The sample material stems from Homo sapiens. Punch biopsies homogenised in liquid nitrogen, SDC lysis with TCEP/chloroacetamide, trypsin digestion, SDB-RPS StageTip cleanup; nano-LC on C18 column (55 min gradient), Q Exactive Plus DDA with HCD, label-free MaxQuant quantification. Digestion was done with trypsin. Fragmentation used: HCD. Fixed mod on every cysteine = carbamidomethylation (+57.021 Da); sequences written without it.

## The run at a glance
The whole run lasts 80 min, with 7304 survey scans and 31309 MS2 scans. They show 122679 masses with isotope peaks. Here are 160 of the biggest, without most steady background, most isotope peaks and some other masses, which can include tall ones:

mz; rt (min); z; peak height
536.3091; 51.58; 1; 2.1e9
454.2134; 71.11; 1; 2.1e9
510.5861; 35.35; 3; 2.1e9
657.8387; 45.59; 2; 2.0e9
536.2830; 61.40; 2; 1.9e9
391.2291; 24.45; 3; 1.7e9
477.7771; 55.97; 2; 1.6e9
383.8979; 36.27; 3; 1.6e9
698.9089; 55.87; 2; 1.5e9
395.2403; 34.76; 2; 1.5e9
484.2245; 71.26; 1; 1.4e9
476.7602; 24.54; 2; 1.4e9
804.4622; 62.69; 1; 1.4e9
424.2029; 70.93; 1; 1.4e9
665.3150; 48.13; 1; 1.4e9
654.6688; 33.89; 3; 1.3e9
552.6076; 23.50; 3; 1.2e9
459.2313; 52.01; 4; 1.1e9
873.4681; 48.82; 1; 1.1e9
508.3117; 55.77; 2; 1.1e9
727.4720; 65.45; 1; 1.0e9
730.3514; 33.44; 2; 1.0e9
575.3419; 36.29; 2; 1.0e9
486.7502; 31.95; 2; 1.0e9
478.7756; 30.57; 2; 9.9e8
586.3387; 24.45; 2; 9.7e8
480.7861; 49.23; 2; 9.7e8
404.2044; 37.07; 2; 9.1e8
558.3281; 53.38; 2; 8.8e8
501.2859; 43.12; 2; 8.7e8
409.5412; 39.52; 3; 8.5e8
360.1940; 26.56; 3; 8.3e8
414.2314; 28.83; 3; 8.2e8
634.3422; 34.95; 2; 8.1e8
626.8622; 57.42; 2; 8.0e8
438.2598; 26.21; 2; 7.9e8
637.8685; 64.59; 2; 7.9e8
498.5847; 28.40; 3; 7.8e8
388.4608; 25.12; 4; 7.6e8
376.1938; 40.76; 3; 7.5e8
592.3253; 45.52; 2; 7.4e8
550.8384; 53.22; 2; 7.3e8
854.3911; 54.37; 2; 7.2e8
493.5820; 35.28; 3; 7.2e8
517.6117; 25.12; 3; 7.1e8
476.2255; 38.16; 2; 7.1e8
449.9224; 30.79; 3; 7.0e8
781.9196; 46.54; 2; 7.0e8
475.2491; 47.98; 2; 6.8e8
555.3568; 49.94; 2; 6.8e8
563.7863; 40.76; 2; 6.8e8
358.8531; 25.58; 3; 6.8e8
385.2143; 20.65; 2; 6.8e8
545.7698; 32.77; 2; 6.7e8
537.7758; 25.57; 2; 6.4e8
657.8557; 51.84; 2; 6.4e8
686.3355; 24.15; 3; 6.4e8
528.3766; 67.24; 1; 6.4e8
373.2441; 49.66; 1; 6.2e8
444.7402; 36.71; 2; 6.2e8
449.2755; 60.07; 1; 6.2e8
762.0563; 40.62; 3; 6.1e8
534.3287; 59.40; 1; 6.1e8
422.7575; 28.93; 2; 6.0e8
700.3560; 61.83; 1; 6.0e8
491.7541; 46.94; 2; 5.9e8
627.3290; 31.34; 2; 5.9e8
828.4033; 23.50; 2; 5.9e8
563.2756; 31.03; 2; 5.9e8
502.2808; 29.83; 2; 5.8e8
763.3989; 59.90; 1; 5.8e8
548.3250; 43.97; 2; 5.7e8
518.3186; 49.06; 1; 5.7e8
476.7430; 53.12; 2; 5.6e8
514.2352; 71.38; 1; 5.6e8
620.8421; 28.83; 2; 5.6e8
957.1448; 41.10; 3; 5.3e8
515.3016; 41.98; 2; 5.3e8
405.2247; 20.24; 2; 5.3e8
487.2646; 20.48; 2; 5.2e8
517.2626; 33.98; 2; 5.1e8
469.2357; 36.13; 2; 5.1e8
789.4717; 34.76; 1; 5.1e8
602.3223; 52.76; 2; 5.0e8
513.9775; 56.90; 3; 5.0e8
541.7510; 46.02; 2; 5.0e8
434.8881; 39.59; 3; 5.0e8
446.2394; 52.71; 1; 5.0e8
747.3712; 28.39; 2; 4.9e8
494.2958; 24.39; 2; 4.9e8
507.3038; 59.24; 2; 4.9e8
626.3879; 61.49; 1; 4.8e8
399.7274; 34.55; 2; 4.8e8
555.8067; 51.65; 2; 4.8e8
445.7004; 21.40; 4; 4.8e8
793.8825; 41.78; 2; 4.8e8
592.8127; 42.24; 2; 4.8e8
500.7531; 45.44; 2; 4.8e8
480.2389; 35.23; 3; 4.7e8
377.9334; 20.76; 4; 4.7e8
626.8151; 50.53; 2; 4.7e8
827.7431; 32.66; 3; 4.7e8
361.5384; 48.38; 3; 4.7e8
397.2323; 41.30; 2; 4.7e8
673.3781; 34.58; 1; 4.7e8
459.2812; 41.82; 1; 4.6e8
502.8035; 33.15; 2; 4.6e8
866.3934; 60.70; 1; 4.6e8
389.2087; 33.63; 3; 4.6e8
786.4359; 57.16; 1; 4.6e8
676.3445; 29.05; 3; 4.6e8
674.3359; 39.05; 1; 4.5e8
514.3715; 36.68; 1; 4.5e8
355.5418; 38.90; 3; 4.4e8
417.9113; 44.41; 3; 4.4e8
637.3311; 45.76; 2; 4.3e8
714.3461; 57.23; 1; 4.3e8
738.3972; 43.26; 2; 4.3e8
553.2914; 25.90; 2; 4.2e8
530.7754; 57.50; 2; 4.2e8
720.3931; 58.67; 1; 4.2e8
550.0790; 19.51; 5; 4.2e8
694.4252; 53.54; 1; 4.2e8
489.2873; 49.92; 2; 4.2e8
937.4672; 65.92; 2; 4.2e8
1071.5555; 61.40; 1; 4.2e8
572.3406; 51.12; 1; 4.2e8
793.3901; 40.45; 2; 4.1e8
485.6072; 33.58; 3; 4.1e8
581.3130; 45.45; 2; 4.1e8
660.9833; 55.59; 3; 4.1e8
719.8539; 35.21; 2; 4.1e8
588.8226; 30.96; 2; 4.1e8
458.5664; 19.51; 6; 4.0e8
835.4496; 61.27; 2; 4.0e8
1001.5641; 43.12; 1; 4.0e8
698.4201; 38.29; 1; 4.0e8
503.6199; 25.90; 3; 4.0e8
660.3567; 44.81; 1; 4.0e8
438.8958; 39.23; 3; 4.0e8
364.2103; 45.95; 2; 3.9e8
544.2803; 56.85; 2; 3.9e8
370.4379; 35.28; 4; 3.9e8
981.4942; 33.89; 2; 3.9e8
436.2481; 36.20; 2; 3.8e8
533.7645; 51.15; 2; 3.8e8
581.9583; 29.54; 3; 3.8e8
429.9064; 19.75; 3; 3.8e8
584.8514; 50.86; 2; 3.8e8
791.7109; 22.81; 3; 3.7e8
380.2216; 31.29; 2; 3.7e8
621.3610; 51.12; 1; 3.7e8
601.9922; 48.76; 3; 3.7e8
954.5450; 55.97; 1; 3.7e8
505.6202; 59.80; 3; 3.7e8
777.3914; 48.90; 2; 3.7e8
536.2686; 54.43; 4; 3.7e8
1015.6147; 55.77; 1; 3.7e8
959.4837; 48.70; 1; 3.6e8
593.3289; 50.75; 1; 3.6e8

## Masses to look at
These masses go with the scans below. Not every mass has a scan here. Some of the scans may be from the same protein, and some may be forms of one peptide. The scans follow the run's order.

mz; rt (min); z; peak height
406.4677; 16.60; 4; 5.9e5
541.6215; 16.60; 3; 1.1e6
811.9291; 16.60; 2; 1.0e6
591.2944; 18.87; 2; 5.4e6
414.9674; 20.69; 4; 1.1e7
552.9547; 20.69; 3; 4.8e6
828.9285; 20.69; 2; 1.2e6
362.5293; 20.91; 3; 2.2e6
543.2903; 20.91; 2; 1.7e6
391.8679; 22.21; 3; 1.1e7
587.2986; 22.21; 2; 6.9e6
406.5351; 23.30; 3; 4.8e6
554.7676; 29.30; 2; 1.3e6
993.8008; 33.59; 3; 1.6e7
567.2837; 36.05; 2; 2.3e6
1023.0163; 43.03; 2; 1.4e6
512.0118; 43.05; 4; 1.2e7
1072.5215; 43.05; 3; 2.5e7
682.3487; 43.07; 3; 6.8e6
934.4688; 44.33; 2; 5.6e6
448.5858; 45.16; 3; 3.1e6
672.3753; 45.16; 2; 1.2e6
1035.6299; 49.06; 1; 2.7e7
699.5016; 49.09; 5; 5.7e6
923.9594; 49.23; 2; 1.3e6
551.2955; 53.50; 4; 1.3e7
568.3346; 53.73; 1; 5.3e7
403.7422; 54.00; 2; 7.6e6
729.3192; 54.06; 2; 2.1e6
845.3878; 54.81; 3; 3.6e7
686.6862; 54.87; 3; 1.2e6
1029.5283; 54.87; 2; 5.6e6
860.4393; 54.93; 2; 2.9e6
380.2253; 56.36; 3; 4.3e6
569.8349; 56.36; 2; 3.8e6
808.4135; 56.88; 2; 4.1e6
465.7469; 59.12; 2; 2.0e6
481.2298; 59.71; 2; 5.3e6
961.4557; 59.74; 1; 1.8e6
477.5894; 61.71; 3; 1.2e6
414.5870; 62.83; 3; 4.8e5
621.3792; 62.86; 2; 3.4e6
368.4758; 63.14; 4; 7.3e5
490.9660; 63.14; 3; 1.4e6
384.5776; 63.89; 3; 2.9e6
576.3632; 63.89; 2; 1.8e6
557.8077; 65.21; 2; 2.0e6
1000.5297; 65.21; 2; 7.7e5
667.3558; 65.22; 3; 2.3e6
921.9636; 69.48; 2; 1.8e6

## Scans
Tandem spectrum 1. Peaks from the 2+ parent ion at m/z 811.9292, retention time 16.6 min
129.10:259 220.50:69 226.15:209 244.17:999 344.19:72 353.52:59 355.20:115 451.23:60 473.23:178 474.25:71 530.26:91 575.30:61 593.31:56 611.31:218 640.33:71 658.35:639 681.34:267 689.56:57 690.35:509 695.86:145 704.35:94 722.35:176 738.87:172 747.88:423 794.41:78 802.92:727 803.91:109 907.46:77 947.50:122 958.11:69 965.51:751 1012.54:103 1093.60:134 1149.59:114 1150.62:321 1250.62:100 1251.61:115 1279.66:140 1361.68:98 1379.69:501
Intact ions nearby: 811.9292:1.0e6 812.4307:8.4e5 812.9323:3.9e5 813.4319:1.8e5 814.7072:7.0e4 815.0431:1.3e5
Marked peaks: 244.17 y2 +PK | 474.25 y4 +TE | 611.31 y5 +H | 965.51 y8 +PKE | 1093.60 y9 +K | 1150.62 y10 +G | 1279.66 y11 +E | 640.33 y11 2+ | 704.35 y12 2+ +Q | 747.88 y13 2+ +S | 344.19 b3 +KSQ | 473.23 b4 +E | 530.26 b5 +G | 658.35 b6 +K | 1012.54 b9 +PKE | 1149.59 b10 +H | 575.30 b10 2+ | 1250.62 b11 +T | 1379.69 b12 +E | 690.35 b12 2+ | 738.87 b13 2+ +P | 129.10 y1-H2O | 226.15 y2-H2O | 355.20 y3-H2O | 593.31 y5-H2O | 722.35 y6-H2O | 947.50 y8-H2O | 695.86 y12-NH3 2+ | 1361.68 b12-H2O | 681.34 b12-H2O 2+ | 802.92 p-H2O 2+
Candidate: KSQEGKPKEHTEPK (99%)
From: Calpastatin (CAST, P20810)

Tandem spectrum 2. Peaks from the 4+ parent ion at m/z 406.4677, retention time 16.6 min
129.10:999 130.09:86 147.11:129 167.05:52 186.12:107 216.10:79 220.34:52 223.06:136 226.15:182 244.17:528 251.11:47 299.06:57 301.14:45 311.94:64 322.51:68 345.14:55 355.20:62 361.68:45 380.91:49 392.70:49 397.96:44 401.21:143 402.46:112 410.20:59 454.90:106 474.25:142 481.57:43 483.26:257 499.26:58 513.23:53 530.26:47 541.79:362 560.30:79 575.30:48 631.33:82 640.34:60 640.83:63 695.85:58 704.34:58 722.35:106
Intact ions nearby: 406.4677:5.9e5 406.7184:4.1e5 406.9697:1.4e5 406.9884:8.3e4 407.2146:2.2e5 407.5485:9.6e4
The same neutral mass as scan 1, at another charge and at about the same time. The peaks in common include scan 1's b5, b10 2+, y2, y4 and y11 2+.
Marked peaks: 147.11 y1 +K | 244.17 y2 +P | 474.25 y4 +TE | 483.26 y8 2+ | 322.51 y8 3+ | 640.34 y11 2+ +EGK | 530.26 b5 | 575.30 b10 2+ | 129.10 y1-H2O | 130.09 y1-NH3 | 226.15 y2-H2O | 355.20 y3-H2O | 722.35 y6-H2O | 361.68 y6-H2O 2+ | 631.33 y11-H2O 2+ | 695.85 y12-NH3 2+ | 513.23 b5-NH3 | 345.14 internal-SQE
Candidate: KSQEGKPKEHTEPK (90%)
From: Calpastatin (CAST, P20810)

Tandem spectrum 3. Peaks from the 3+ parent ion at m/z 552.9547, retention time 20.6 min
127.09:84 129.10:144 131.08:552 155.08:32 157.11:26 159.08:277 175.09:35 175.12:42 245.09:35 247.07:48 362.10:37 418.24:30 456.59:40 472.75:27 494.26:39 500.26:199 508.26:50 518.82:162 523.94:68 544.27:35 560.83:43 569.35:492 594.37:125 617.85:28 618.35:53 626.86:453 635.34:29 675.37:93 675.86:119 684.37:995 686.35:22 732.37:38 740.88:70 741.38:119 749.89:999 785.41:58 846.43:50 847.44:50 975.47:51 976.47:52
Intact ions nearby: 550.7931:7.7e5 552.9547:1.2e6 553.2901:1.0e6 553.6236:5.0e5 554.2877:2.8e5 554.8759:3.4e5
Marked peaks: 175.12 y1 +R | 594.37 y5 | 518.82 y9 2+ | 569.35 y10 2+ +T | 626.86 y11 2+ +D | 684.37 y12 2+ +D | 456.59 y12 3+ | 749.89 y13 2+ +M | 500.26 y13 3+ | 785.41 y14 2+ +A | 523.94 y14 3+ | 159.08 b2 +SA | 157.11 y1-H2O | 560.83 y10-NH3 2+ | 617.85 y11-H2O 2+ | 618.35 y11-NH3 2+ | 675.37 y12-H2O 2+ | 675.86 y12-NH3 2+ | 740.88 y13-H2O 2+ | 741.38 y13-NH3 2+ | 131.08 a2 | 247.07 internal-MD | 362.10 internal-MDD
Candidate: SAMDDTGTKRPPKPR (99%)
From: Tenascin-X (TNXB, P22105)

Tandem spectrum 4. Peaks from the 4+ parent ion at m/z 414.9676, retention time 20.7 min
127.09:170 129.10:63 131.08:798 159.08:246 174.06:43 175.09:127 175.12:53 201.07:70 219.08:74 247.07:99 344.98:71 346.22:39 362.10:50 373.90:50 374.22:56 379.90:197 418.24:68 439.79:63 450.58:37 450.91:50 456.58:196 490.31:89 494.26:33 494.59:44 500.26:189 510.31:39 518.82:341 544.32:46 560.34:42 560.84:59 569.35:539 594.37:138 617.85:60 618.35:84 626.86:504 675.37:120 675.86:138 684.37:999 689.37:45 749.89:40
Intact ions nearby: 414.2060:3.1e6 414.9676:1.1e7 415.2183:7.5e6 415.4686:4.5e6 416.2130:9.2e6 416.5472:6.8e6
Same neutral mass as scan 3, at another charge and at about the same time. Recurring here: that scan's y5, y9 2+, y10 2+, y11 2+, y12 2+, y12 3+, y13 2+ and y13 3+.
Marked peaks: 175.12 y1 +R | 594.37 y5 | 439.79 y7 2+ +KR | 490.31 y8 2+ +T | 518.82 y9 2+ +G | 346.22 y9 3+ | 569.35 y10 2+ +T | 379.90 y10 3+ | 626.86 y11 2+ +D | 418.24 y11 3+ | 684.37 y12 2+ +D | 456.58 y12 3+ | 749.89 y13 2+ +M | 500.26 y13 3+ | 159.08 b2 +SA | 510.31 y9-NH3 2+ | 560.34 y10-H2O 2+ | 560.84 y10-NH3 2+ | 617.85 y11-H2O 2+ | 618.35 y11-NH3 2+ | 675.37 y12-H2O 2+ | 675.86 y12-NH3 2+ | 131.08 a2 | 219.08 internal-MD-CO | 247.07 internal-MD | 362.10 internal-MDD
Candidate: SAMDDTGTKRPPKPR (99%)
From: Tenascin-X (TNXB, P22105)

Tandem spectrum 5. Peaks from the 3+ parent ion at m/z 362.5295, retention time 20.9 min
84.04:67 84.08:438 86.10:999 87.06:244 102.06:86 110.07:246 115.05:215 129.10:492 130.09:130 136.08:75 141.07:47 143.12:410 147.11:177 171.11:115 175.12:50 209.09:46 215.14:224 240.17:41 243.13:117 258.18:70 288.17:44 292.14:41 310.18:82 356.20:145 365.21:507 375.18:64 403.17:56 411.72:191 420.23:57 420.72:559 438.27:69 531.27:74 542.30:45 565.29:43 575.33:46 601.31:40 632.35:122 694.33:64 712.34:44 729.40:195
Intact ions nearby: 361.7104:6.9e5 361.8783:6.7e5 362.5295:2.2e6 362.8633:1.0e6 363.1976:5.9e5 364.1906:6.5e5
Marked peaks: 147.11 y1 +K | 310.18 y2 +Y | 438.27 y3 +K | 575.33 y4 +H | 288.17 y4 2+ | 632.35 y5 +G | 729.40 y6 +P | 365.21 y6 2+ | 115.05 b2 +GG | 129.10 y1-H2O | 130.09 y1-NH3 | 420.72 y7-H2O 2+ | 87.06 a2 | 143.12 internal-GL-CO | 171.11 internal-GL | 215.14 internal-LE-CO | 243.13 internal-LE | 420.23 internal-PGHK | 84.04 immonium E-H2O | 84.08 immonium K-NH3 | 86.10 immonium L/I | 102.06 immonium E | 110.07 immonium H | 136.08 immonium Y
Candidate: GGLEPGHKYK (99%)
From: Tenascin-X (TNXB, P22105)

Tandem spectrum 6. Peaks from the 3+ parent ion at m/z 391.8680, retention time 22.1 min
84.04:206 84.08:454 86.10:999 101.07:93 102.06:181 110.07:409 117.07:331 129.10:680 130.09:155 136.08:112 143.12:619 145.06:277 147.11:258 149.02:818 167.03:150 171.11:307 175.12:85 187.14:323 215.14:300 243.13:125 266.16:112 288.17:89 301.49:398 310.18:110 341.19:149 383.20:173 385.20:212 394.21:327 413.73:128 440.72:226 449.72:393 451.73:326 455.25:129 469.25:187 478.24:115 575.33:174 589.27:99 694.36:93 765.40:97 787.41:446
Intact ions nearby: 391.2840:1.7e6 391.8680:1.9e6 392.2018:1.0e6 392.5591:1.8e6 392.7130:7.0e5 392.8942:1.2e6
Marked peaks: 147.11 y1 +K | 310.18 y2 +Y | 575.33 y4 +HK | 288.17 y4 2+ | 787.41 y6 +PD | 394.21 y6 2+ | 145.06 b2 +SG | 129.10 y1-H2O | 130.09 y1-NH3 | 385.20 y6-H2O 2+ | 449.72 y7-H2O 2+ | 117.07 a2 | 478.24 internal-PDHK | 84.04 immonium E-H2O | 84.08 immonium K-NH3 | 86.10 immonium L/I | 102.06 immonium E | 110.07 immonium H | 136.08 immonium Y
Candidate: SGLEPDHKYK (99%)
From: Tenascin-X (TNXB, P22105)

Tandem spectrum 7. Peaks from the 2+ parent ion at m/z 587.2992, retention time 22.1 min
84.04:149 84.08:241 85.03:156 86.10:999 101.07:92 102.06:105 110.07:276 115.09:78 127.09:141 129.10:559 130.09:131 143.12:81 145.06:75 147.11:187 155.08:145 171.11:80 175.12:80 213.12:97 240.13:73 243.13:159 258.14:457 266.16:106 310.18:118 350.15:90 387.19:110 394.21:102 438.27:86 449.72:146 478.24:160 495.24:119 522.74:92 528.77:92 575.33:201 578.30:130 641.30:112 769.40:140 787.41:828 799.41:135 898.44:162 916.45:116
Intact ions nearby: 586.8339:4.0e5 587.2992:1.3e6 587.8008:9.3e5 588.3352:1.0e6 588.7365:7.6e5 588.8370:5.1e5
The same neutral mass as scan 6, at another charge and at about the same time. Shared peaks include scan 6's b2, y1, y2, y4, y6 and y6 2+.
Marked peaks: 147.11 y1 +K | 310.18 y2 +Y | 438.27 y3 +K | 575.33 y4 +H | 787.41 y6 +PD | 394.21 y6 2+ | 916.45 y7 +E | 145.06 b2 +SG | 258.14 b3 +L | 387.19 b4 +E | 129.10 y1-H2O | 130.09 y1-NH3 | 769.40 y6-H2O | 898.44 y7-H2O | 449.72 y7-H2O 2+ | 240.13 b3-H2O | 578.30 p-H2O 2+ | 143.12 internal-GL-CO | 171.11 internal-GL | 243.13 internal-LE | 266.16 internal-HK | 350.15 internal-PDH | 478.24 internal-PDHK | 641.30 internal-PDHKY | 84.04 immonium E-H2O | 84.08 immonium K-NH3 | 86.10 immonium L/I | 102.06 immonium E | 110.07 immonium H
Candidate: SGLEPDHKYK (99%)
From: Tenascin-X (TNXB, P22105)

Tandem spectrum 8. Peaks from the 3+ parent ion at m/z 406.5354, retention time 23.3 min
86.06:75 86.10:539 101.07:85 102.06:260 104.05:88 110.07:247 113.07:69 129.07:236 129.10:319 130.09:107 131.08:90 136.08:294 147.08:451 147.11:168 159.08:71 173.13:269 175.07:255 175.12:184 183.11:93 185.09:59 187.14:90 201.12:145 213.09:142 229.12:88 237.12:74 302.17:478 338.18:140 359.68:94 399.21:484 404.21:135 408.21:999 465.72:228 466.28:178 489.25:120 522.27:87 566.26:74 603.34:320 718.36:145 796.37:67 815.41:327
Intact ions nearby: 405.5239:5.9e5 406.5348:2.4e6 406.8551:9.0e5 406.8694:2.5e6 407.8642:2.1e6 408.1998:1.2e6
Marked peaks: 175.12 y1 +R | 338.18 y2 +Y | 466.28 y3 +K | 603.34 y4 +H | 302.17 y4 2+ | 718.36 y5 +D | 359.68 y5 2+ | 815.41 y6 +P | 408.21 y6 2+ | 465.72 y7 2+ +D | 522.27 y8 2+ +L | 175.07 b2 +SS | 399.21 y6-H2O 2+ | 147.08 a2 | 173.13 internal-SL-CO | 183.11 internal-SL-H2O | 185.09 internal-DP-CO | 201.12 internal-SL | 213.09 internal-DP | 229.12 internal-LD | 86.10 immonium L/I | 110.07 immonium H | 136.08 immonium Y
Candidate: SSLDPDHKYR (99%)
From: Tenascin-X (TNXB, P22105)

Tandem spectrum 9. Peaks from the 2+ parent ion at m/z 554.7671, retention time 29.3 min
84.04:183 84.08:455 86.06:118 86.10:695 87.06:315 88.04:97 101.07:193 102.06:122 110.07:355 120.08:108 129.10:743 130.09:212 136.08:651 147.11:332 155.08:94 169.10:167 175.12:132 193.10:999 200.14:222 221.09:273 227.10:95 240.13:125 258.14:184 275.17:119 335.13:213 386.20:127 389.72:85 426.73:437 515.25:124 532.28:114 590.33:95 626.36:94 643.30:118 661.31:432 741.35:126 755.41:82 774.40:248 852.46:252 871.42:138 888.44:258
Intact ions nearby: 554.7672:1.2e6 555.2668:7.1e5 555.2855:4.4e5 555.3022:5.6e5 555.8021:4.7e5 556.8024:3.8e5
Marked peaks: 147.11 y1 +K | 275.17 y2 +Q | 661.31 y5 +EQE | 774.40 y6 +I | 888.44 y7 +N | 221.09 b2 +GY | 335.13 b3 +N | 129.10 y1-H2O | 130.09 y1-NH3 | 258.14 y2-NH3 | 386.20 y3-H2O | 515.25 y4-NH3 | 643.30 y5-H2O | 871.42 y7-NH3 | 193.10 a2 | 84.04 immonium E-H2O | 84.08 immonium K-NH3 | 86.10 immonium L/I | 87.06 immonium N | 101.07 immonium Q | 102.06 immonium E | 136.08 immonium Y
Candidate: GYNIEQEQK (99%)
From: Actin-related protein 2 (ACTR2, P61160)

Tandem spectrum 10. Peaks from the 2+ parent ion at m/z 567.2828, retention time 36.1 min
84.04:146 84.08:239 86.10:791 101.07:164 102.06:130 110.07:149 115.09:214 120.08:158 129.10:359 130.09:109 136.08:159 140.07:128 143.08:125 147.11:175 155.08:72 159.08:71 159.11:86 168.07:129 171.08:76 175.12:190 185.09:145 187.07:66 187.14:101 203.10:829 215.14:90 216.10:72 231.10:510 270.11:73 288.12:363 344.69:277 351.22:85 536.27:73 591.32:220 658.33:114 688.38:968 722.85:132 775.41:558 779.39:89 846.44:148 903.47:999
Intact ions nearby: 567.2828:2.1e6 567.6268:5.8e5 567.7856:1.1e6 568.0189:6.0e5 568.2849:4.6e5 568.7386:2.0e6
Marked peaks: 175.12 y1 +R | 591.32 y5 | 688.38 y6 +P | 344.69 y6 2+ | 775.41 y7 +S | 846.44 y8 +A | 903.47 y9 +G | 231.10 b2 +TE | 288.12 b3 +G | 270.11 b3-H2O | 203.10 a2 | 159.08 internal-AS | 185.09 internal-SP | 187.07 internal-EG | 216.10 internal-GAS | 84.04 immonium E-H2O | 102.06 immonium E | 120.08 immonium F
Candidate: TEGASPPFTAR (99%)
From: Tenascin-X (TNXB, P22105)

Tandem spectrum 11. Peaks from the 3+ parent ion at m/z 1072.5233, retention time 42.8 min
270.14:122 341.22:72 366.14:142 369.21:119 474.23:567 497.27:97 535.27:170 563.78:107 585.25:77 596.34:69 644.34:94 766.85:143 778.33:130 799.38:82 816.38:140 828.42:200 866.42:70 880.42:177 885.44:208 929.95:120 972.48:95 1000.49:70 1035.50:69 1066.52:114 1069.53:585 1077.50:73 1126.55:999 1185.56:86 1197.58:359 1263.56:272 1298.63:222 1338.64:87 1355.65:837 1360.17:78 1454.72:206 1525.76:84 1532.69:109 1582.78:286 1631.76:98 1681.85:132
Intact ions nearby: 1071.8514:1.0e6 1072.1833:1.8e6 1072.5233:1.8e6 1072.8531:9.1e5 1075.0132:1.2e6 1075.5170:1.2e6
Marked peaks: no assignments
Candidate: none found

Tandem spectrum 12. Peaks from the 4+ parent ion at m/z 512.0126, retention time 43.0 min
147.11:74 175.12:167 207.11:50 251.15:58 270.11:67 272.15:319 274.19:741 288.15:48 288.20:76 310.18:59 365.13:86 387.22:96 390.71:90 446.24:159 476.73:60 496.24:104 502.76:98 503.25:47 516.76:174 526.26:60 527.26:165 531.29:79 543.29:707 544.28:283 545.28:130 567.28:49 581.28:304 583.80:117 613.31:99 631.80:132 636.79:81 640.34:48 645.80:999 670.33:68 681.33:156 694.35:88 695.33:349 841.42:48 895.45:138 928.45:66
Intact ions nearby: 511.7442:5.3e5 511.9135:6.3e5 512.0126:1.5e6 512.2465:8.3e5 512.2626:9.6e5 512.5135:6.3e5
Marked peaks: 175.12 y1 +R | 274.19 y2 +V | 446.24 y4 +GD | 543.29 y5 +P | 272.15 y5 2+ | 288.15 b2 +MR | 387.22 b3 +V | 613.31 b5 +PE | 670.33 b6 +G | 895.45 b9 +PGA | 516.76 b10 2+ +H | 581.28 b11 2+ +E | 645.80 b12 2+ +E | 695.33 b13 2+ +V | 526.26 y5-NH3 | 567.28 y10-NH3 2+ | 636.79 b12-H2O 2+ | 270.11 internal-PGD
Candidate: MRVPEGPGAHEEVLPGDVR (99%)
From: Tenascin-X (TNXB, P22105)

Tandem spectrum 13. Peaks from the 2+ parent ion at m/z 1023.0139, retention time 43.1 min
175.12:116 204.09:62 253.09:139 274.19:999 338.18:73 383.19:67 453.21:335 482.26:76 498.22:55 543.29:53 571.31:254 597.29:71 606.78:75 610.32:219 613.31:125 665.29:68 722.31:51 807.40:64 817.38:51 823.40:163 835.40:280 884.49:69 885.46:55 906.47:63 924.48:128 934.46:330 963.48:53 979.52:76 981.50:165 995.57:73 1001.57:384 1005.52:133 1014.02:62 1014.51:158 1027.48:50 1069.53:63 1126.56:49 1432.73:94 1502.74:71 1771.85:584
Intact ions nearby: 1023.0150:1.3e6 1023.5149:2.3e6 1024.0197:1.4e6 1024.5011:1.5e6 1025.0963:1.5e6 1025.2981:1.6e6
Same neutral mass as scan 12, at another charge and at about the same time. The peaks in common include scan 12's b5, y1, y2 and y5.
Marked peaks: 175.12 y1 +R | 274.19 y2 +V | 543.29 y5 +PGD | 884.49 y8 +EVL | 1432.73 y14 | 613.31 b5 | 1502.74 b14 | 1771.85 b17 +PGD | 1014.02 p-H2O 2+ | 1014.51 p-NH3 2+ | 383.19 internal-VPEG
Candidate: MRVPEGPGAHEEVLPGDVR (90%)
From: Tenascin-X (TNXB, P22105)

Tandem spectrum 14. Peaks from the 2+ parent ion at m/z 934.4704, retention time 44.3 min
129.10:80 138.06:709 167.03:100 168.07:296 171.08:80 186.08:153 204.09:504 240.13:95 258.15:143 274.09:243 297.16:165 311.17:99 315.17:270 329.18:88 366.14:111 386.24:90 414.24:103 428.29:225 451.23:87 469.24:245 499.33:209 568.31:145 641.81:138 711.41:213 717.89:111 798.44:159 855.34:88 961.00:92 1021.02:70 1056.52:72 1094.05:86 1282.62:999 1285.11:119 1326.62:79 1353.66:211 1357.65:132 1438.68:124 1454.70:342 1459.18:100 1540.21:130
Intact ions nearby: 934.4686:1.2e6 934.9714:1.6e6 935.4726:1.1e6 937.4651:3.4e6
Marked peaks: 428.29 y4 | 499.33 y5 +A | 711.41 y7 +PD | 798.44 y8 +S | 1056.52 y10 +EE | 1282.62 y12 +PE | 641.81 y12 2+ | 1353.66 y13 +A | 1454.70 y14 +T | 258.15 b3 +SAV | 315.17 b4 +G | 414.24 b5 +V | 129.10 y1-H2O | 240.13 b3-H2O | 297.16 b4-H2O | 568.31 b7-H2O | 386.24 a5 | 329.18 internal-GVTA
Candidate: SAVGVTAPEEESPDAPLAK (99%)
From: Tenascin-X (TNXB, P22105)

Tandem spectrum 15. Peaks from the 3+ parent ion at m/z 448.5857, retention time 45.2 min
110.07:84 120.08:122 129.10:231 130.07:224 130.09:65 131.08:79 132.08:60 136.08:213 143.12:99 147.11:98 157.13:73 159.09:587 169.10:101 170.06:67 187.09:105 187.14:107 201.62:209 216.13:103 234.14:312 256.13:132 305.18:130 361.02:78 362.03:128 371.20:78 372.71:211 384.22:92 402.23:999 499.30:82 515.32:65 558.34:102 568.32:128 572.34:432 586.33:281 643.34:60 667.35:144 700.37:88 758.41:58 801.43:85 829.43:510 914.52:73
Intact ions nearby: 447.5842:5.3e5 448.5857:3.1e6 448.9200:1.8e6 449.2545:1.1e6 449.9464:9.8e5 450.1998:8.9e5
Marked peaks: 147.11 y1 +K | 234.14 y2 +S | 305.18 y3 +A | 402.23 y4 +P | 201.62 y4 2+ | 515.32 y5 +L | 572.34 y6 +G | 758.41 y7 +W | 499.30 b5 | 586.33 b6 +S | 829.43 b8 +WG | 129.10 y1-H2O | 130.09 y1-NH3 | 216.13 y2-H2O | 384.22 y4-H2O | 371.20 y7-NH3 2+ | 568.32 b6-H2O | 157.13 a2 | 558.34 a6 | 801.43 a8 | 169.10 internal-PA | 256.13 internal-PAS | 159.09 immonium W
Candidate: ALRGTSWGLPASK (99%)
From: Tenascin-X (TNXB, P22105)

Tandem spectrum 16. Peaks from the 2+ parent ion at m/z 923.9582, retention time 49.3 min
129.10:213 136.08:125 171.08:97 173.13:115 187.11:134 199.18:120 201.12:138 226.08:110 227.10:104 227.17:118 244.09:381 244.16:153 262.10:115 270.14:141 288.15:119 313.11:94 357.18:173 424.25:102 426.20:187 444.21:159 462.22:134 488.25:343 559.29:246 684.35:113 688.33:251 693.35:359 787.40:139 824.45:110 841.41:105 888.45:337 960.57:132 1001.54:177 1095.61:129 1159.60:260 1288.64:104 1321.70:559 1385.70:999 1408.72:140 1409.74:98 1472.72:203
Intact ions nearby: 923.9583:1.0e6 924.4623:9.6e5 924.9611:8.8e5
Marked peaks: 244.16 y2 +PK | 488.25 y4 +PM[+15.9949] | 559.29 y5 +A | 688.33 y6 +E | 787.40 y7 +V | 888.45 y8 +T | 1001.54 y9 +L | 1385.70 y13 | 693.35 y13 2+ | 1472.72 y14 +S | 262.10 b3 +SSS | 462.22 b5 +LS | 1288.64 b13 | 129.10 y1-H2O | 424.25 y4-CH4SO | 824.45 y8-CH4SO | 1321.70 y13-CH4SO | 684.35 y13-H2O 2+ | 244.09 b3-H2O | 357.18 b4-H2O | 444.21 b5-H2O | 173.13 internal-SL-CO | 201.12 internal-SL | 227.10 internal-PE | 270.14 internal-SSL-H2O | 288.15 internal-SSL
Candidate: SSSLSPEGTLTVEAPM[+15.9949]PK (70%); or SSSLSPEGTLTVEAP[+15.9949]MPK (30%)
From: Heat shock protein beta-1 (HSPB1, P04792)

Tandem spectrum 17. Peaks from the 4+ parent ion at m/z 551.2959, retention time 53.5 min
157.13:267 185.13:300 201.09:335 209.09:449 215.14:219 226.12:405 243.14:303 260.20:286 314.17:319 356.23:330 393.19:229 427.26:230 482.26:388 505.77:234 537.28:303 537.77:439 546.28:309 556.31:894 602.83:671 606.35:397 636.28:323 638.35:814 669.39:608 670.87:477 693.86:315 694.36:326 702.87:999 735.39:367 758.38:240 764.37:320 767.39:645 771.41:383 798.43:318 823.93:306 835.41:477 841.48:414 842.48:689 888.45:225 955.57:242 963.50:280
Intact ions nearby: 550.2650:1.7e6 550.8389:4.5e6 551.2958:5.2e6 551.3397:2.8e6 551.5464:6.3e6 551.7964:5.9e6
Marked peaks: no assignments
Candidate: not identified

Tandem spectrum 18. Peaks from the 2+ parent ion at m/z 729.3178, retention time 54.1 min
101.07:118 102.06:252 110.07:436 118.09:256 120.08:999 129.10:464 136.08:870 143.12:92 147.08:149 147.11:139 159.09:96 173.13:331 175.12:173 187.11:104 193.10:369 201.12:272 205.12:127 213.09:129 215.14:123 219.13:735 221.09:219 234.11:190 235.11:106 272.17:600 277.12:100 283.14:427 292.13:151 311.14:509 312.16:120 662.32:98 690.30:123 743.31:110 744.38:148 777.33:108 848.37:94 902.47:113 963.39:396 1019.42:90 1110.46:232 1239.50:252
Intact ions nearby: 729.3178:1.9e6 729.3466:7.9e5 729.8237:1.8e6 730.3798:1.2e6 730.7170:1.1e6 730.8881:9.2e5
Marked peaks: 118.09 y1 +V | 219.13 y2 +T | 221.09 b2 +GY | 292.13 b3 +A | 690.30 b6 +FNH | 777.33 b7 +S | 848.37 b8 +A | 963.39 b9 +D | 1110.46 b10 +F | 1239.50 b11 +E | 201.12 y2-H2O | 193.10 a2 | 235.11 internal-YA | 277.12 internal-FE | 102.06 immonium E | 110.07 immonium H | 120.08 immonium F | 136.08 immonium Y
Candidate: GYAFNHSADFETV (99%)
From: Actin-related protein 2 (ACTR2, P61160)

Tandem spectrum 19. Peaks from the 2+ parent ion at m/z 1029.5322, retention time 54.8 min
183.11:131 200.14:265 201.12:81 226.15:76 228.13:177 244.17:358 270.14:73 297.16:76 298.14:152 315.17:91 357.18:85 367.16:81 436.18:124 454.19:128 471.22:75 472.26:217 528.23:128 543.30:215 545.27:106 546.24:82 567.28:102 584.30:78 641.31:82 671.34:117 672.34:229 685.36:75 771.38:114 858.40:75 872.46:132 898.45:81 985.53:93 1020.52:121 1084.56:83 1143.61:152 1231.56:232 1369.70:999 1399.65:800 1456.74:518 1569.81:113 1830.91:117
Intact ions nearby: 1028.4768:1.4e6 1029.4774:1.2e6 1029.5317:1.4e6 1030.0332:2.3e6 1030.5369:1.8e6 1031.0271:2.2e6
Marked peaks: 244.17 y2 +PK | 472.26 y4 +PM | 543.30 y5 +A | 672.34 y6 +E | 872.46 y8 +TV | 985.53 y9 +L | 1143.61 y11 +GT | 1369.70 y13 +PE | 685.36 y13 2+ | 1456.74 y14 +S | 1569.81 y15 +L | 1830.91 y18 +SSS | 228.13 b2 +QV | 315.17 b3 +S | 226.15 y2-H2O | 297.16 b3-H2O | 298.14 b3-NH3 | 471.22 b5-H2O | 584.30 b6-H2O | 671.34 b7-H2O | 200.14 a2 | 1020.52 p-H2O 2+ | 183.11 internal-SL-H2O | 201.12 internal-SL
Candidate: QVSSSLSPEGTLTVEAPMPK (90%)
From: Heat shock protein beta-1 (HSPB1, P04792)

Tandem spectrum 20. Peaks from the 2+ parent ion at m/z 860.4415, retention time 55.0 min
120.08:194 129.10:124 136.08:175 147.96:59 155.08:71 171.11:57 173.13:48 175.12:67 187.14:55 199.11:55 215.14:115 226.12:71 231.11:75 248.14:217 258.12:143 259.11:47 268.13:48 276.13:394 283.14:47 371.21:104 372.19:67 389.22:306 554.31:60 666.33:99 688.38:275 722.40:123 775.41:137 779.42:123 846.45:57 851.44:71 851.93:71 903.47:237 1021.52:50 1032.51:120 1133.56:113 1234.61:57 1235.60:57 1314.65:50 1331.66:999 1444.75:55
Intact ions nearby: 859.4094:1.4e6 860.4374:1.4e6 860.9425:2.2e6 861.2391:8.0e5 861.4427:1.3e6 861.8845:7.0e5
Against scan 10, this peptide measures about 586.32 Da heavier. Recurring here: scan 10's y1, y7, y8 and y9.
Marked peaks: 175.12 y1 +R | 775.41 y7 | 846.45 y8 +A | 903.47 y9 +G | 1133.56 y11 +TE | 1234.61 y12 +T | 1331.66 y13 +P | 666.33 y13 2+ | 1444.75 y14 +I | 276.13 b2 +QF | 389.22 b3 +I | 1032.51 b10 | 1314.65 y13-NH3 | 258.12 b2-H2O | 259.11 b2-NH3 | 371.21 b3-H2O | 372.19 b3-NH3 | 248.14 a2 | 851.44 p-H2O 2+ | 851.93 p-NH3 2+ | 171.11 internal-PT-CO | 199.11 internal-PT | 120.08 immonium F
Candidate: QFIPTTEGASPPFTAR (99%)
From: Tenascin-X (TNXB, P22105)

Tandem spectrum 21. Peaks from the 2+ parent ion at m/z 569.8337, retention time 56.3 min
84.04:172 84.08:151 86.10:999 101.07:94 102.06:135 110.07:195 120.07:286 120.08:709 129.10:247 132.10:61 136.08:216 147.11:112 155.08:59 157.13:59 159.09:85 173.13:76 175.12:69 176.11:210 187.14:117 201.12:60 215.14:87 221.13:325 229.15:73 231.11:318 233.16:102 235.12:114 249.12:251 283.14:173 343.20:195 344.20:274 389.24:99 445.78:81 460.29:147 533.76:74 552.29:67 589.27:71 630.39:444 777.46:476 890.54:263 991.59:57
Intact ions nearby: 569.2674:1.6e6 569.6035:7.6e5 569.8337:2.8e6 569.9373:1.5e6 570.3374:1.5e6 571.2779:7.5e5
Marked peaks: 147.11 y1 +K | 460.29 y4 +ANK | 630.39 y6 +GI | 777.46 y7 +F | 890.54 y8 +L | 445.78 y8 2+ | 991.59 y9 +T | 249.12 b2 +FT | 129.10 y1-H2O | 231.11 b2-H2O | 344.20 b3-H2O | 221.13 a2 | 187.14 internal-TL-CO | 215.14 internal-TL | 84.08 immonium K-NH3 | 86.10 immonium L/I | 120.08 immonium F
Candidate: FTLFGIANKK (99%)
From: Tenascin-X (TNXB, P22105)

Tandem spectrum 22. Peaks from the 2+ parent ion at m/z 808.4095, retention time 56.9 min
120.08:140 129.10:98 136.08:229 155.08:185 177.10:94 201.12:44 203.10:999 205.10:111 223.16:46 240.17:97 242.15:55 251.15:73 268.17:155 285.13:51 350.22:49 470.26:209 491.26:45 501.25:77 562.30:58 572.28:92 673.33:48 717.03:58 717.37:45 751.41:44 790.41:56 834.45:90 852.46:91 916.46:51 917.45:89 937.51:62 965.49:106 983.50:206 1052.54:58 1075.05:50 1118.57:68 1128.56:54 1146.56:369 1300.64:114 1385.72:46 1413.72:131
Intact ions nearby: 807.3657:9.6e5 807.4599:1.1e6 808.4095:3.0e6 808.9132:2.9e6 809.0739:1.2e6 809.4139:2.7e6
Marked peaks: 203.10 y2 +PS | 470.26 y5 +PGL | 251.15 b2 +HI | 350.22 b3 +V | 751.41 b8 | 852.46 b9 +T | 983.50 b10 +M | 1146.56 b11 +Y | 1300.64 b13 +PG | 1413.72 b14 +L | 834.45 b9-H2O | 965.49 b10-H2O | 1128.56 b11-H2O | 223.16 a2 | 1118.57 a11 | 1385.72 a14 | 155.08 internal-PG | 201.12 internal-LS | 268.17 internal-PGL | 136.08 immonium Y
Candidate: HIVLSGGSTMYPGLPS (99%)
From: Actin-related protein 2 (ACTR2, P61160)

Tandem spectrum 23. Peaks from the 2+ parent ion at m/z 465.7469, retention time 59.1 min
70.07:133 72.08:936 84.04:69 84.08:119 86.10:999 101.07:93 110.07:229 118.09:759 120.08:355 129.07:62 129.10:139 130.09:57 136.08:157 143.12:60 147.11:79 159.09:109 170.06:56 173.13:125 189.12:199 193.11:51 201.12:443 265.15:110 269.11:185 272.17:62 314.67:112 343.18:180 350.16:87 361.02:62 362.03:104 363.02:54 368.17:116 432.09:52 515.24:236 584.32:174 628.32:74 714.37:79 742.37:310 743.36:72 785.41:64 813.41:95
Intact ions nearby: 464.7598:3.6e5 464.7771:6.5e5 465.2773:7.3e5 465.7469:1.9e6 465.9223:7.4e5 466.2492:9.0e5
Marked peaks: 118.09 y1 +V | 189.12 y2 +A | 269.11 b2 +HM | 368.17 b3 +V | 515.24 b4 +F | 628.32 b5 +L | 314.67 b5 2+ | 343.18 b6 2+ +G | 742.37 b7 +G | 813.41 b8 +A | 350.16 b3-H2O | 714.37 a7 | 785.41 a8 | 101.07 internal-GA-CO | 129.07 internal-GA | 72.08 immonium V | 86.10 immonium L/I | 110.07 immonium H | 120.08 immonium F
Candidate: HMVFLGGAV (99%)
From: Actin-related protein 2 (ACTR2, P61160)

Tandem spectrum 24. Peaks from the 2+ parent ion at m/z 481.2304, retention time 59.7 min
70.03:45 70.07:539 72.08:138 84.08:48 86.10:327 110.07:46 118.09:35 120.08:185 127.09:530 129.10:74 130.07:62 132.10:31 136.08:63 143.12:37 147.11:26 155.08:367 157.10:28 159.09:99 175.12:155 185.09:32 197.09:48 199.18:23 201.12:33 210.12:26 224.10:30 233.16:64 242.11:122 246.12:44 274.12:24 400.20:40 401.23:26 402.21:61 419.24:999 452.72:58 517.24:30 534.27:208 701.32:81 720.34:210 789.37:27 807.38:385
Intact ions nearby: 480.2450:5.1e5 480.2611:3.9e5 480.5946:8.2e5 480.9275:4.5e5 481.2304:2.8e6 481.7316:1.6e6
Marked peaks: 175.12 y1 +R | 419.24 y3 +PF | 534.27 y4 +D | 720.34 y5 +W | 807.38 y6 +S | 452.72 y7 2+ +P | 155.08 b2 +GP | 242.11 b3 +S | 402.21 y3-NH3 | 517.24 y4-NH3 | 789.37 y6-H2O | 224.10 b3-H2O | 127.09 a2 | 157.10 internal-PS-CO | 185.09 internal-PS | 246.12 internal-SW-CO | 274.12 internal-SW | 70.07 immonium P | 120.08 immonium F | 159.09 immonium W
Candidate: GPSWDPFR (99%)
From: Heat shock protein beta-1 (HSPB1, P04792)

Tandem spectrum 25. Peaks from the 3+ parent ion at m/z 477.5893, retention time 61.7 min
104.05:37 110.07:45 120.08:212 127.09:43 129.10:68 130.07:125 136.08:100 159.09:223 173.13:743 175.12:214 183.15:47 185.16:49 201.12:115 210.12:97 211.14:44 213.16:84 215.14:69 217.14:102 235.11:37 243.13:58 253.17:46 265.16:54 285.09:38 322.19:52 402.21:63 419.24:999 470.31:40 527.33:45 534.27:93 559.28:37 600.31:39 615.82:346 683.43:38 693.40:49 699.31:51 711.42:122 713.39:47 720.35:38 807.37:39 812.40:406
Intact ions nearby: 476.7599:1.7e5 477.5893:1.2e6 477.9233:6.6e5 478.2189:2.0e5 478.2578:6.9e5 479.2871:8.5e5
Relative to scan 24, the neutral mass is about 469.30 Da heavier. The peaks in common include that scan's y1, y3, y4, y5 and y6. Moved by the same mass: scan 24's b3 to 711.42 (b7 here).
Marked peaks: 175.12 y1 +R | 322.19 y2 +F | 419.24 y3 +P | 210.12 y3 2+ | 534.27 y4 +D | 720.35 y5 +W | 807.37 y6 +S | 559.28 y9 2+ +RGP | 615.82 y10 2+ +L | 201.12 b2 +SL | 470.31 b4 +LR | 527.33 b5 +G | 711.42 b7 +PS | 402.21 y3-NH3 | 693.40 b7-H2O | 173.13 a2 | 120.08 immonium F | 159.09 immonium W
Candidate: SLLRGPSWDPFR (99%)
From: Heat shock protein beta-1 (HSPB1, P04792)

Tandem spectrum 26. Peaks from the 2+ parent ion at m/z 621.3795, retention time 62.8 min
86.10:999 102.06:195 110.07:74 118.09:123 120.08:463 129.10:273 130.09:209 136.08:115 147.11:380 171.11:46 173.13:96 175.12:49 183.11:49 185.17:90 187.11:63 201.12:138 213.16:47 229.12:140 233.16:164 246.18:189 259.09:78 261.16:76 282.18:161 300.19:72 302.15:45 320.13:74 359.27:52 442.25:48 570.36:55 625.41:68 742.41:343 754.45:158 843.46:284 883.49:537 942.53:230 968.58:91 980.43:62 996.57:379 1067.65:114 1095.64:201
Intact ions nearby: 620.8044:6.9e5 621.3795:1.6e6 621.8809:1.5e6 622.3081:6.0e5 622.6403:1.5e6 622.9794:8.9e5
Marked peaks: 147.11 y1 +K | 246.18 y2 +V | 359.27 y3 +L | 625.41 b5 | 754.45 b6 +E | 883.49 b7 +E | 442.25 b7 2+ | 996.57 b8 +L | 1095.64 b9 +V | 129.10 y1-H2O | 130.09 y1-NH3 | 968.58 a8 | 1067.65 a9 | 185.17 internal-LV-CO | 213.16 internal-LV | 259.09 internal-EE | 86.10 immonium L/I | 102.06 immonium E
Candidate: RLEILEELVK (99%)
From: Tenascin-X (TNXB, P22105)

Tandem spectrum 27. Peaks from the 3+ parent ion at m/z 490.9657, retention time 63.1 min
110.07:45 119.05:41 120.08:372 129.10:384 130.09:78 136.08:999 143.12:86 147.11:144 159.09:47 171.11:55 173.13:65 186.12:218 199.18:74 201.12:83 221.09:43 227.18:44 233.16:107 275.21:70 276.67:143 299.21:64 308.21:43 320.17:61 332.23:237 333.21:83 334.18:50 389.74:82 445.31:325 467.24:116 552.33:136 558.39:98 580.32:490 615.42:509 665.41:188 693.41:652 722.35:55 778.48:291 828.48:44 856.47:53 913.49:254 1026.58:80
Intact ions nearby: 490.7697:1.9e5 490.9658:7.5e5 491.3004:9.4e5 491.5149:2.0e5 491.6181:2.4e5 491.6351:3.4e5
Marked peaks: 147.11 y1 +K | 275.21 y2 +K | 332.23 y3 +G | 445.31 y4 +L | 558.39 y5 +L | 615.42 y6 +G | 308.21 y6 2+ | 778.48 y7 +Y | 389.74 y7 2+ | 320.17 b2 +YR | 467.24 b3 +F | 580.32 b4 +L | 693.41 b5 +L | 856.47 b6 +Y | 913.49 b7 +G | 1026.58 b8 +L | 129.10 y1-H2O | 130.09 y1-NH3 | 552.33 a4 | 665.41 a5 | 143.12 internal-GL-CO | 171.11 internal-GL | 186.12 internal-GK | 199.18 internal-LL-CO | 221.09 internal-YG | 227.18 internal-LL | 299.21 internal-LGK | 334.18 internal-LYG | 120.08 immonium F | 136.08 immonium Y
Candidate: YRFLLYGLLGKK (99%)
From: Tenascin-X (TNXB, P22105)

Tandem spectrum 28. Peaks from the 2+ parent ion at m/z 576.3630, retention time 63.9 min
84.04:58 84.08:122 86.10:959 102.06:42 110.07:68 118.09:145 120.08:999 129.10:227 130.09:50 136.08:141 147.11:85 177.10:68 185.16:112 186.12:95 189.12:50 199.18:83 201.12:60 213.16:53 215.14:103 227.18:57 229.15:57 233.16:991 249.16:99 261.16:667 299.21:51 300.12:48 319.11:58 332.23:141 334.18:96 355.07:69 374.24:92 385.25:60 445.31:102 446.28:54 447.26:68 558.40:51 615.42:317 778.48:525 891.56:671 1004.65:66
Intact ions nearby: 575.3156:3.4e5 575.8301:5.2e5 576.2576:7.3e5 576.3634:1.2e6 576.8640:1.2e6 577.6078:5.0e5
Compared with scan 27, this peptide measures about 319.16 Da lighter. The peaks in common include that scan's y1, y3, y4, y5, y6 and y7. Shifted by that mass: that scan's b4 to 261.16 (b2 here), b5 to 374.24 (b3 here).
Marked peaks: 147.11 y1 +K | 332.23 y3 +GK | 445.31 y4 +L | 558.40 y5 +L | 615.42 y6 +G | 778.48 y7 +Y | 891.56 y8 +L | 446.28 y8 2+ | 1004.65 y9 +L | 261.16 b2 +FL | 374.24 b3 +L | 129.10 y1-H2O | 130.09 y1-NH3 | 233.16 a2 | 186.12 internal-GK | 199.18 internal-LL-CO | 227.18 internal-LL | 299.21 internal-LGK | 334.18 internal-LYG | 447.26 internal-LLYG | 84.08 immonium K-NH3 | 86.10 immonium L/I | 120.08 immonium F | 136.08 immonium Y
Candidate: FLLYGLLGKK (99%)
From: Tenascin-X (TNXB, P22105)

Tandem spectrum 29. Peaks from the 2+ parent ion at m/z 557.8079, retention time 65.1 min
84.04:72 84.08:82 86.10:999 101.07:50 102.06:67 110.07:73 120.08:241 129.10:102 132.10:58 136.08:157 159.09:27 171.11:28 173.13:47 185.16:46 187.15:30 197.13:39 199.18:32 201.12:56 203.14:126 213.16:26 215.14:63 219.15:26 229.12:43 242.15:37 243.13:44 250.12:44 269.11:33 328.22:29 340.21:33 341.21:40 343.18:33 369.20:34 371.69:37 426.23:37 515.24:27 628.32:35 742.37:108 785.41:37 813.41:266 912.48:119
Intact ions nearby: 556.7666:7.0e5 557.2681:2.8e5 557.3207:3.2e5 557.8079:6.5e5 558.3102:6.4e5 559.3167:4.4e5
Relative to scan 23, this peptide measures about 184.12 Da heavier. Shared peaks include scan 23's b2, b4, b5, b6 2+, b7 and b8.
Marked peaks: 203.14 y2 +LA | 269.11 b2 +HM | 515.24 b4 +VF | 628.32 b5 +L | 343.18 b6 2+ +G | 742.37 b7 +G | 371.69 b7 2+ | 813.41 b8 +A | 912.48 b9 +V | 785.41 a8 | 171.11 internal-LG | 185.16 internal-VL-CO | 213.16 internal-VL | 86.10 immonium L/I | 110.07 immonium H | 120.08 immonium F
Candidate: HMVFLGGAVLA (99%)
From: Actin-related protein 2 (ACTR2, P61160)

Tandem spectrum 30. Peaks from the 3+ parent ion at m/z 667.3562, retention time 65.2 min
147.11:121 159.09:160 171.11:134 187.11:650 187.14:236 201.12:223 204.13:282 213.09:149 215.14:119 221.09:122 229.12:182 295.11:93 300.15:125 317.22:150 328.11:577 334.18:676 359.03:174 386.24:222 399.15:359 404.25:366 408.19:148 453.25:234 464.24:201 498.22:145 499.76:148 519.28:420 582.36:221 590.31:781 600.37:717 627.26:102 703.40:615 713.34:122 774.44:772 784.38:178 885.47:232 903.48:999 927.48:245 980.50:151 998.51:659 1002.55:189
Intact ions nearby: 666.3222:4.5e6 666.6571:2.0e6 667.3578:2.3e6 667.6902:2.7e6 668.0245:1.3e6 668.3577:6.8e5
Marked peaks: 147.11 y1 +K | 204.13 y2 +G | 317.22 y3 +L | 404.25 y4 +S | 519.28 y5 +D | 590.31 y6 +A | 703.40 y7 +L | 774.44 y8 +A | 903.48 y9 +E | 1002.55 y10 +V | 215.14 b2 +TL | 600.37 b6 | 927.48 b9 +PDD | 464.24 b9 2+ | 998.51 b10 +A | 499.76 b10 2+ | 187.11 y2-NH3 | 386.24 y4-H2O | 885.47 y9-H2O | 582.36 b6-H2O | 980.50 b10-H2O | 187.14 a2 | 171.11 internal-AV | 201.12 internal-TV | 213.09 internal-PD | 229.12 internal-VE | 300.15 internal-AVE | 328.11 internal-PDD | 399.15 internal-PDDA | 498.22 internal-PDDAV
Candidate: TLKGTVPDDAVEALADSLGK (99%)
From: Calpastatin (CAST, P20810)

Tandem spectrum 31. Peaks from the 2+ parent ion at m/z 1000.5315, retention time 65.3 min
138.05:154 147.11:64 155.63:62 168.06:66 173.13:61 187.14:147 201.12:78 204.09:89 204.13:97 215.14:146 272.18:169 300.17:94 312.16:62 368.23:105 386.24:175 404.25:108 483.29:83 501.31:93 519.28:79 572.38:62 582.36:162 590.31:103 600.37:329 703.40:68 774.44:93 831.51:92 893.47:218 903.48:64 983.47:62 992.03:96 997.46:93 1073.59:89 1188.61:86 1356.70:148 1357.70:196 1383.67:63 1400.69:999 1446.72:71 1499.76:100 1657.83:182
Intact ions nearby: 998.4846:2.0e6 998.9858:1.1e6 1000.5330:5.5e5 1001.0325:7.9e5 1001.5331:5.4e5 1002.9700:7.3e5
Same neutral mass as scan 30, in a different charge state and at about the same time. Shared peaks include scan 30's y1, y2, y4, y5, y6, y7, y8 and y9.
Marked peaks: 147.11 y1 +K | 204.13 y2 +G | 404.25 y4 +SL | 519.28 y5 +D | 590.31 y6 +A | 703.40 y7 +L | 774.44 y8 +A | 903.48 y9 +E | 1073.59 y11 +AV | 1188.61 y12 +D | 1400.69 y14 +PD | 1499.76 y15 +V | 1657.83 y17 +GT | 893.47 y18 2+ +K | 215.14 b2 +TL | 501.31 b5 +KGT | 600.37 b6 +V | 386.24 y4-H2O | 1383.67 y14-NH3 | 483.29 b5-H2O | 582.36 b6-H2O | 187.14 a2 | 572.38 a6 | 173.13 internal-TV-CO | 201.12 internal-TV | 312.16 internal-VPD
Candidate: TLKGTVPDDAVEALADSLGK (99%)
From: Calpastatin (CAST, P20810)

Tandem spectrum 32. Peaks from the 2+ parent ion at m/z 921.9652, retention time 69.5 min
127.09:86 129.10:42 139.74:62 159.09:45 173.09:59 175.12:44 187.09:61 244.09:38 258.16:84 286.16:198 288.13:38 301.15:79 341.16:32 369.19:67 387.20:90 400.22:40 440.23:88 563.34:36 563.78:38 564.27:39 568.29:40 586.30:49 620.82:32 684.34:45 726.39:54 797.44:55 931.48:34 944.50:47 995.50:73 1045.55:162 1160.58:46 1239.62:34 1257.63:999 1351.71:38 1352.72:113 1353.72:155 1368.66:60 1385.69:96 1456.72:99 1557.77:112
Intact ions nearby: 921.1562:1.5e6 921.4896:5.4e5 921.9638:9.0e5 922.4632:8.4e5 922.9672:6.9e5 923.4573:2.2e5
Marked peaks: 175.12 y1 +R | 726.39 y5 | 797.44 y6 +A | 944.50 y7 +F | 1045.55 y8 +T | 1160.58 y9 +D | 1257.63 y10 +P | 1385.69 y11 +Q | 1456.72 y12 +A | 1557.77 y13 +T | 286.16 b2 +VW | 387.20 b3 +T | 586.30 b5 +AQ | 1239.62 y10-H2O | 1368.66 y11-NH3 | 684.34 y11-H2O 2+ | 369.19 b3-H2O | 440.23 b4-H2O | 568.29 b5-H2O | 258.16 a2 | 173.09 internal-TA | 288.13 internal-WT | 301.15 internal-TAQ | 159.09 immonium W
Candidate: VWTAQPDTFAYFQLR (99%)
From: Tenascin-X (TNXB, P22105)

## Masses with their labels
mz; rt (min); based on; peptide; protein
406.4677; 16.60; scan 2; KSQEGKPKEHTEPK; CAST
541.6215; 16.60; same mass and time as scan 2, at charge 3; KSQEGKPKEHTEPK; CAST
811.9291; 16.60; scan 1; KSQEGKPKEHTEPK; CAST
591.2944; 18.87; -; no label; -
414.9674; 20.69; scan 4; SAMDDTGTKRPPKPR; TNXB
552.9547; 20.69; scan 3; SAMDDTGTKRPPKPR; TNXB
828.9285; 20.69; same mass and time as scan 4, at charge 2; SAMDDTGTKRPPKPR; TNXB
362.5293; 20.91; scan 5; GGLEPGHKYK; TNXB
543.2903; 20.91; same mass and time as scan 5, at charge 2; GGLEPGHKYK; TNXB
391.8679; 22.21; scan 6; SGLEPDHKYK; TNXB
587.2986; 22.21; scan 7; SGLEPDHKYK; TNXB
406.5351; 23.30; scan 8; SSLDPDHKYR; TNXB
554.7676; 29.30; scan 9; GYNIEQEQK; ACTR2
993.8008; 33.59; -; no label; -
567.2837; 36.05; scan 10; TEGASPPFTAR; TNXB
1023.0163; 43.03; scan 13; MRVPEGPGAHEEVLPGDVR; TNXB
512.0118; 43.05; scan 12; MRVPEGPGAHEEVLPGDVR; TNXB
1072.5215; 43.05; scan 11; no label; -
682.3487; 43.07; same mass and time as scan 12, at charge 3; MRVPEGPGAHEEVLPGDVR; TNXB
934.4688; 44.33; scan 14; SAVGVTAPEEESPDAPLAK; TNXB
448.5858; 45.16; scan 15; ALRGTSWGLPASK; TNXB
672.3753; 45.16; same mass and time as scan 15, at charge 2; ALRGTSWGLPASK; TNXB
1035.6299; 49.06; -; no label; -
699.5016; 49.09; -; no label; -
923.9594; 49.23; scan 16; SSSLSPEGTLTVEAPM[+15.9949]PK (site uncertain); HSPB1
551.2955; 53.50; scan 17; no label; -
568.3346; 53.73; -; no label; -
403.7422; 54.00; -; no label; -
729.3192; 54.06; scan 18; GYAFNHSADFETV; ACTR2
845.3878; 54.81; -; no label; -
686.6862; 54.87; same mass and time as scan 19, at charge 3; QVSSSLSPEGTLTVEAPMPK; HSPB1
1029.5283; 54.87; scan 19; QVSSSLSPEGTLTVEAPMPK; HSPB1
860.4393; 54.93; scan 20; QFIPTTEGASPPFTAR; TNXB
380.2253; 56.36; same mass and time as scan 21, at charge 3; FTLFGIANKK; TNXB
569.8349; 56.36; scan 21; FTLFGIANKK; TNXB
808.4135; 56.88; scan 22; HIVLSGGSTMYPGLPS; ACTR2
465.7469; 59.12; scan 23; HMVFLGGAV; ACTR2
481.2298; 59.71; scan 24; GPSWDPFR; HSPB1
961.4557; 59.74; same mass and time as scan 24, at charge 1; GPSWDPFR; HSPB1
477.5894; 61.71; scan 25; SLLRGPSWDPFR; HSPB1
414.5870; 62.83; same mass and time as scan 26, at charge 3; RLEILEELVK; TNXB
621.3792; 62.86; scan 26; RLEILEELVK; TNXB
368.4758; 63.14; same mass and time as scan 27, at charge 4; YRFLLYGLLGKK; TNXB
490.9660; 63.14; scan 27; YRFLLYGLLGKK; TNXB
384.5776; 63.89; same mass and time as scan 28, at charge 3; FLLYGLLGKK; TNXB
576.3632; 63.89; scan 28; FLLYGLLGKK; TNXB
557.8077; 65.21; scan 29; HMVFLGGAVLA; ACTR2
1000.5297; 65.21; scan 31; TLKGTVPDDAVEALADSLGK; CAST
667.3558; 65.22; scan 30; TLKGTVPDDAVEALADSLGK; CAST
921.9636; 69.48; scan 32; VWTAQPDTFAYFQLR; TNXB

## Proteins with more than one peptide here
- Scans 1, 2, 30 and 31: 2 peptides of Calpastatin (CAST, P20810). These scans cover residues 51-64 and 424-443 of its 708 residues.
- Scans 3, 4, 5, 6, 7, 8, 10, 12, 13, 14, 15, 20, 21, 26, 27, 28 and 32: 14 peptides of Tenascin-X (TNXB, P22105). These scans cover residues 106-115, 782-797, 822-834, 980-1013, 1215-1234, 1428-1437, 1737-1748, 1763-1777, 2043-2052 and 2176-2194 of its 4244 residues.
- Scans 9, 18, 22, 23 and 29: 5 peptides of Actin-related protein 2 (ACTR2, P61160). These scans cover residues 201-213, 224-232, 300-315 and 352-362 of its 394 residues.
- Scans 16, 19, 24 and 25: 4 peptides of Heat shock protein beta-1 (HSPB1, P04792). These scans cover residues 9-20 and 152-171 of its 205 residues.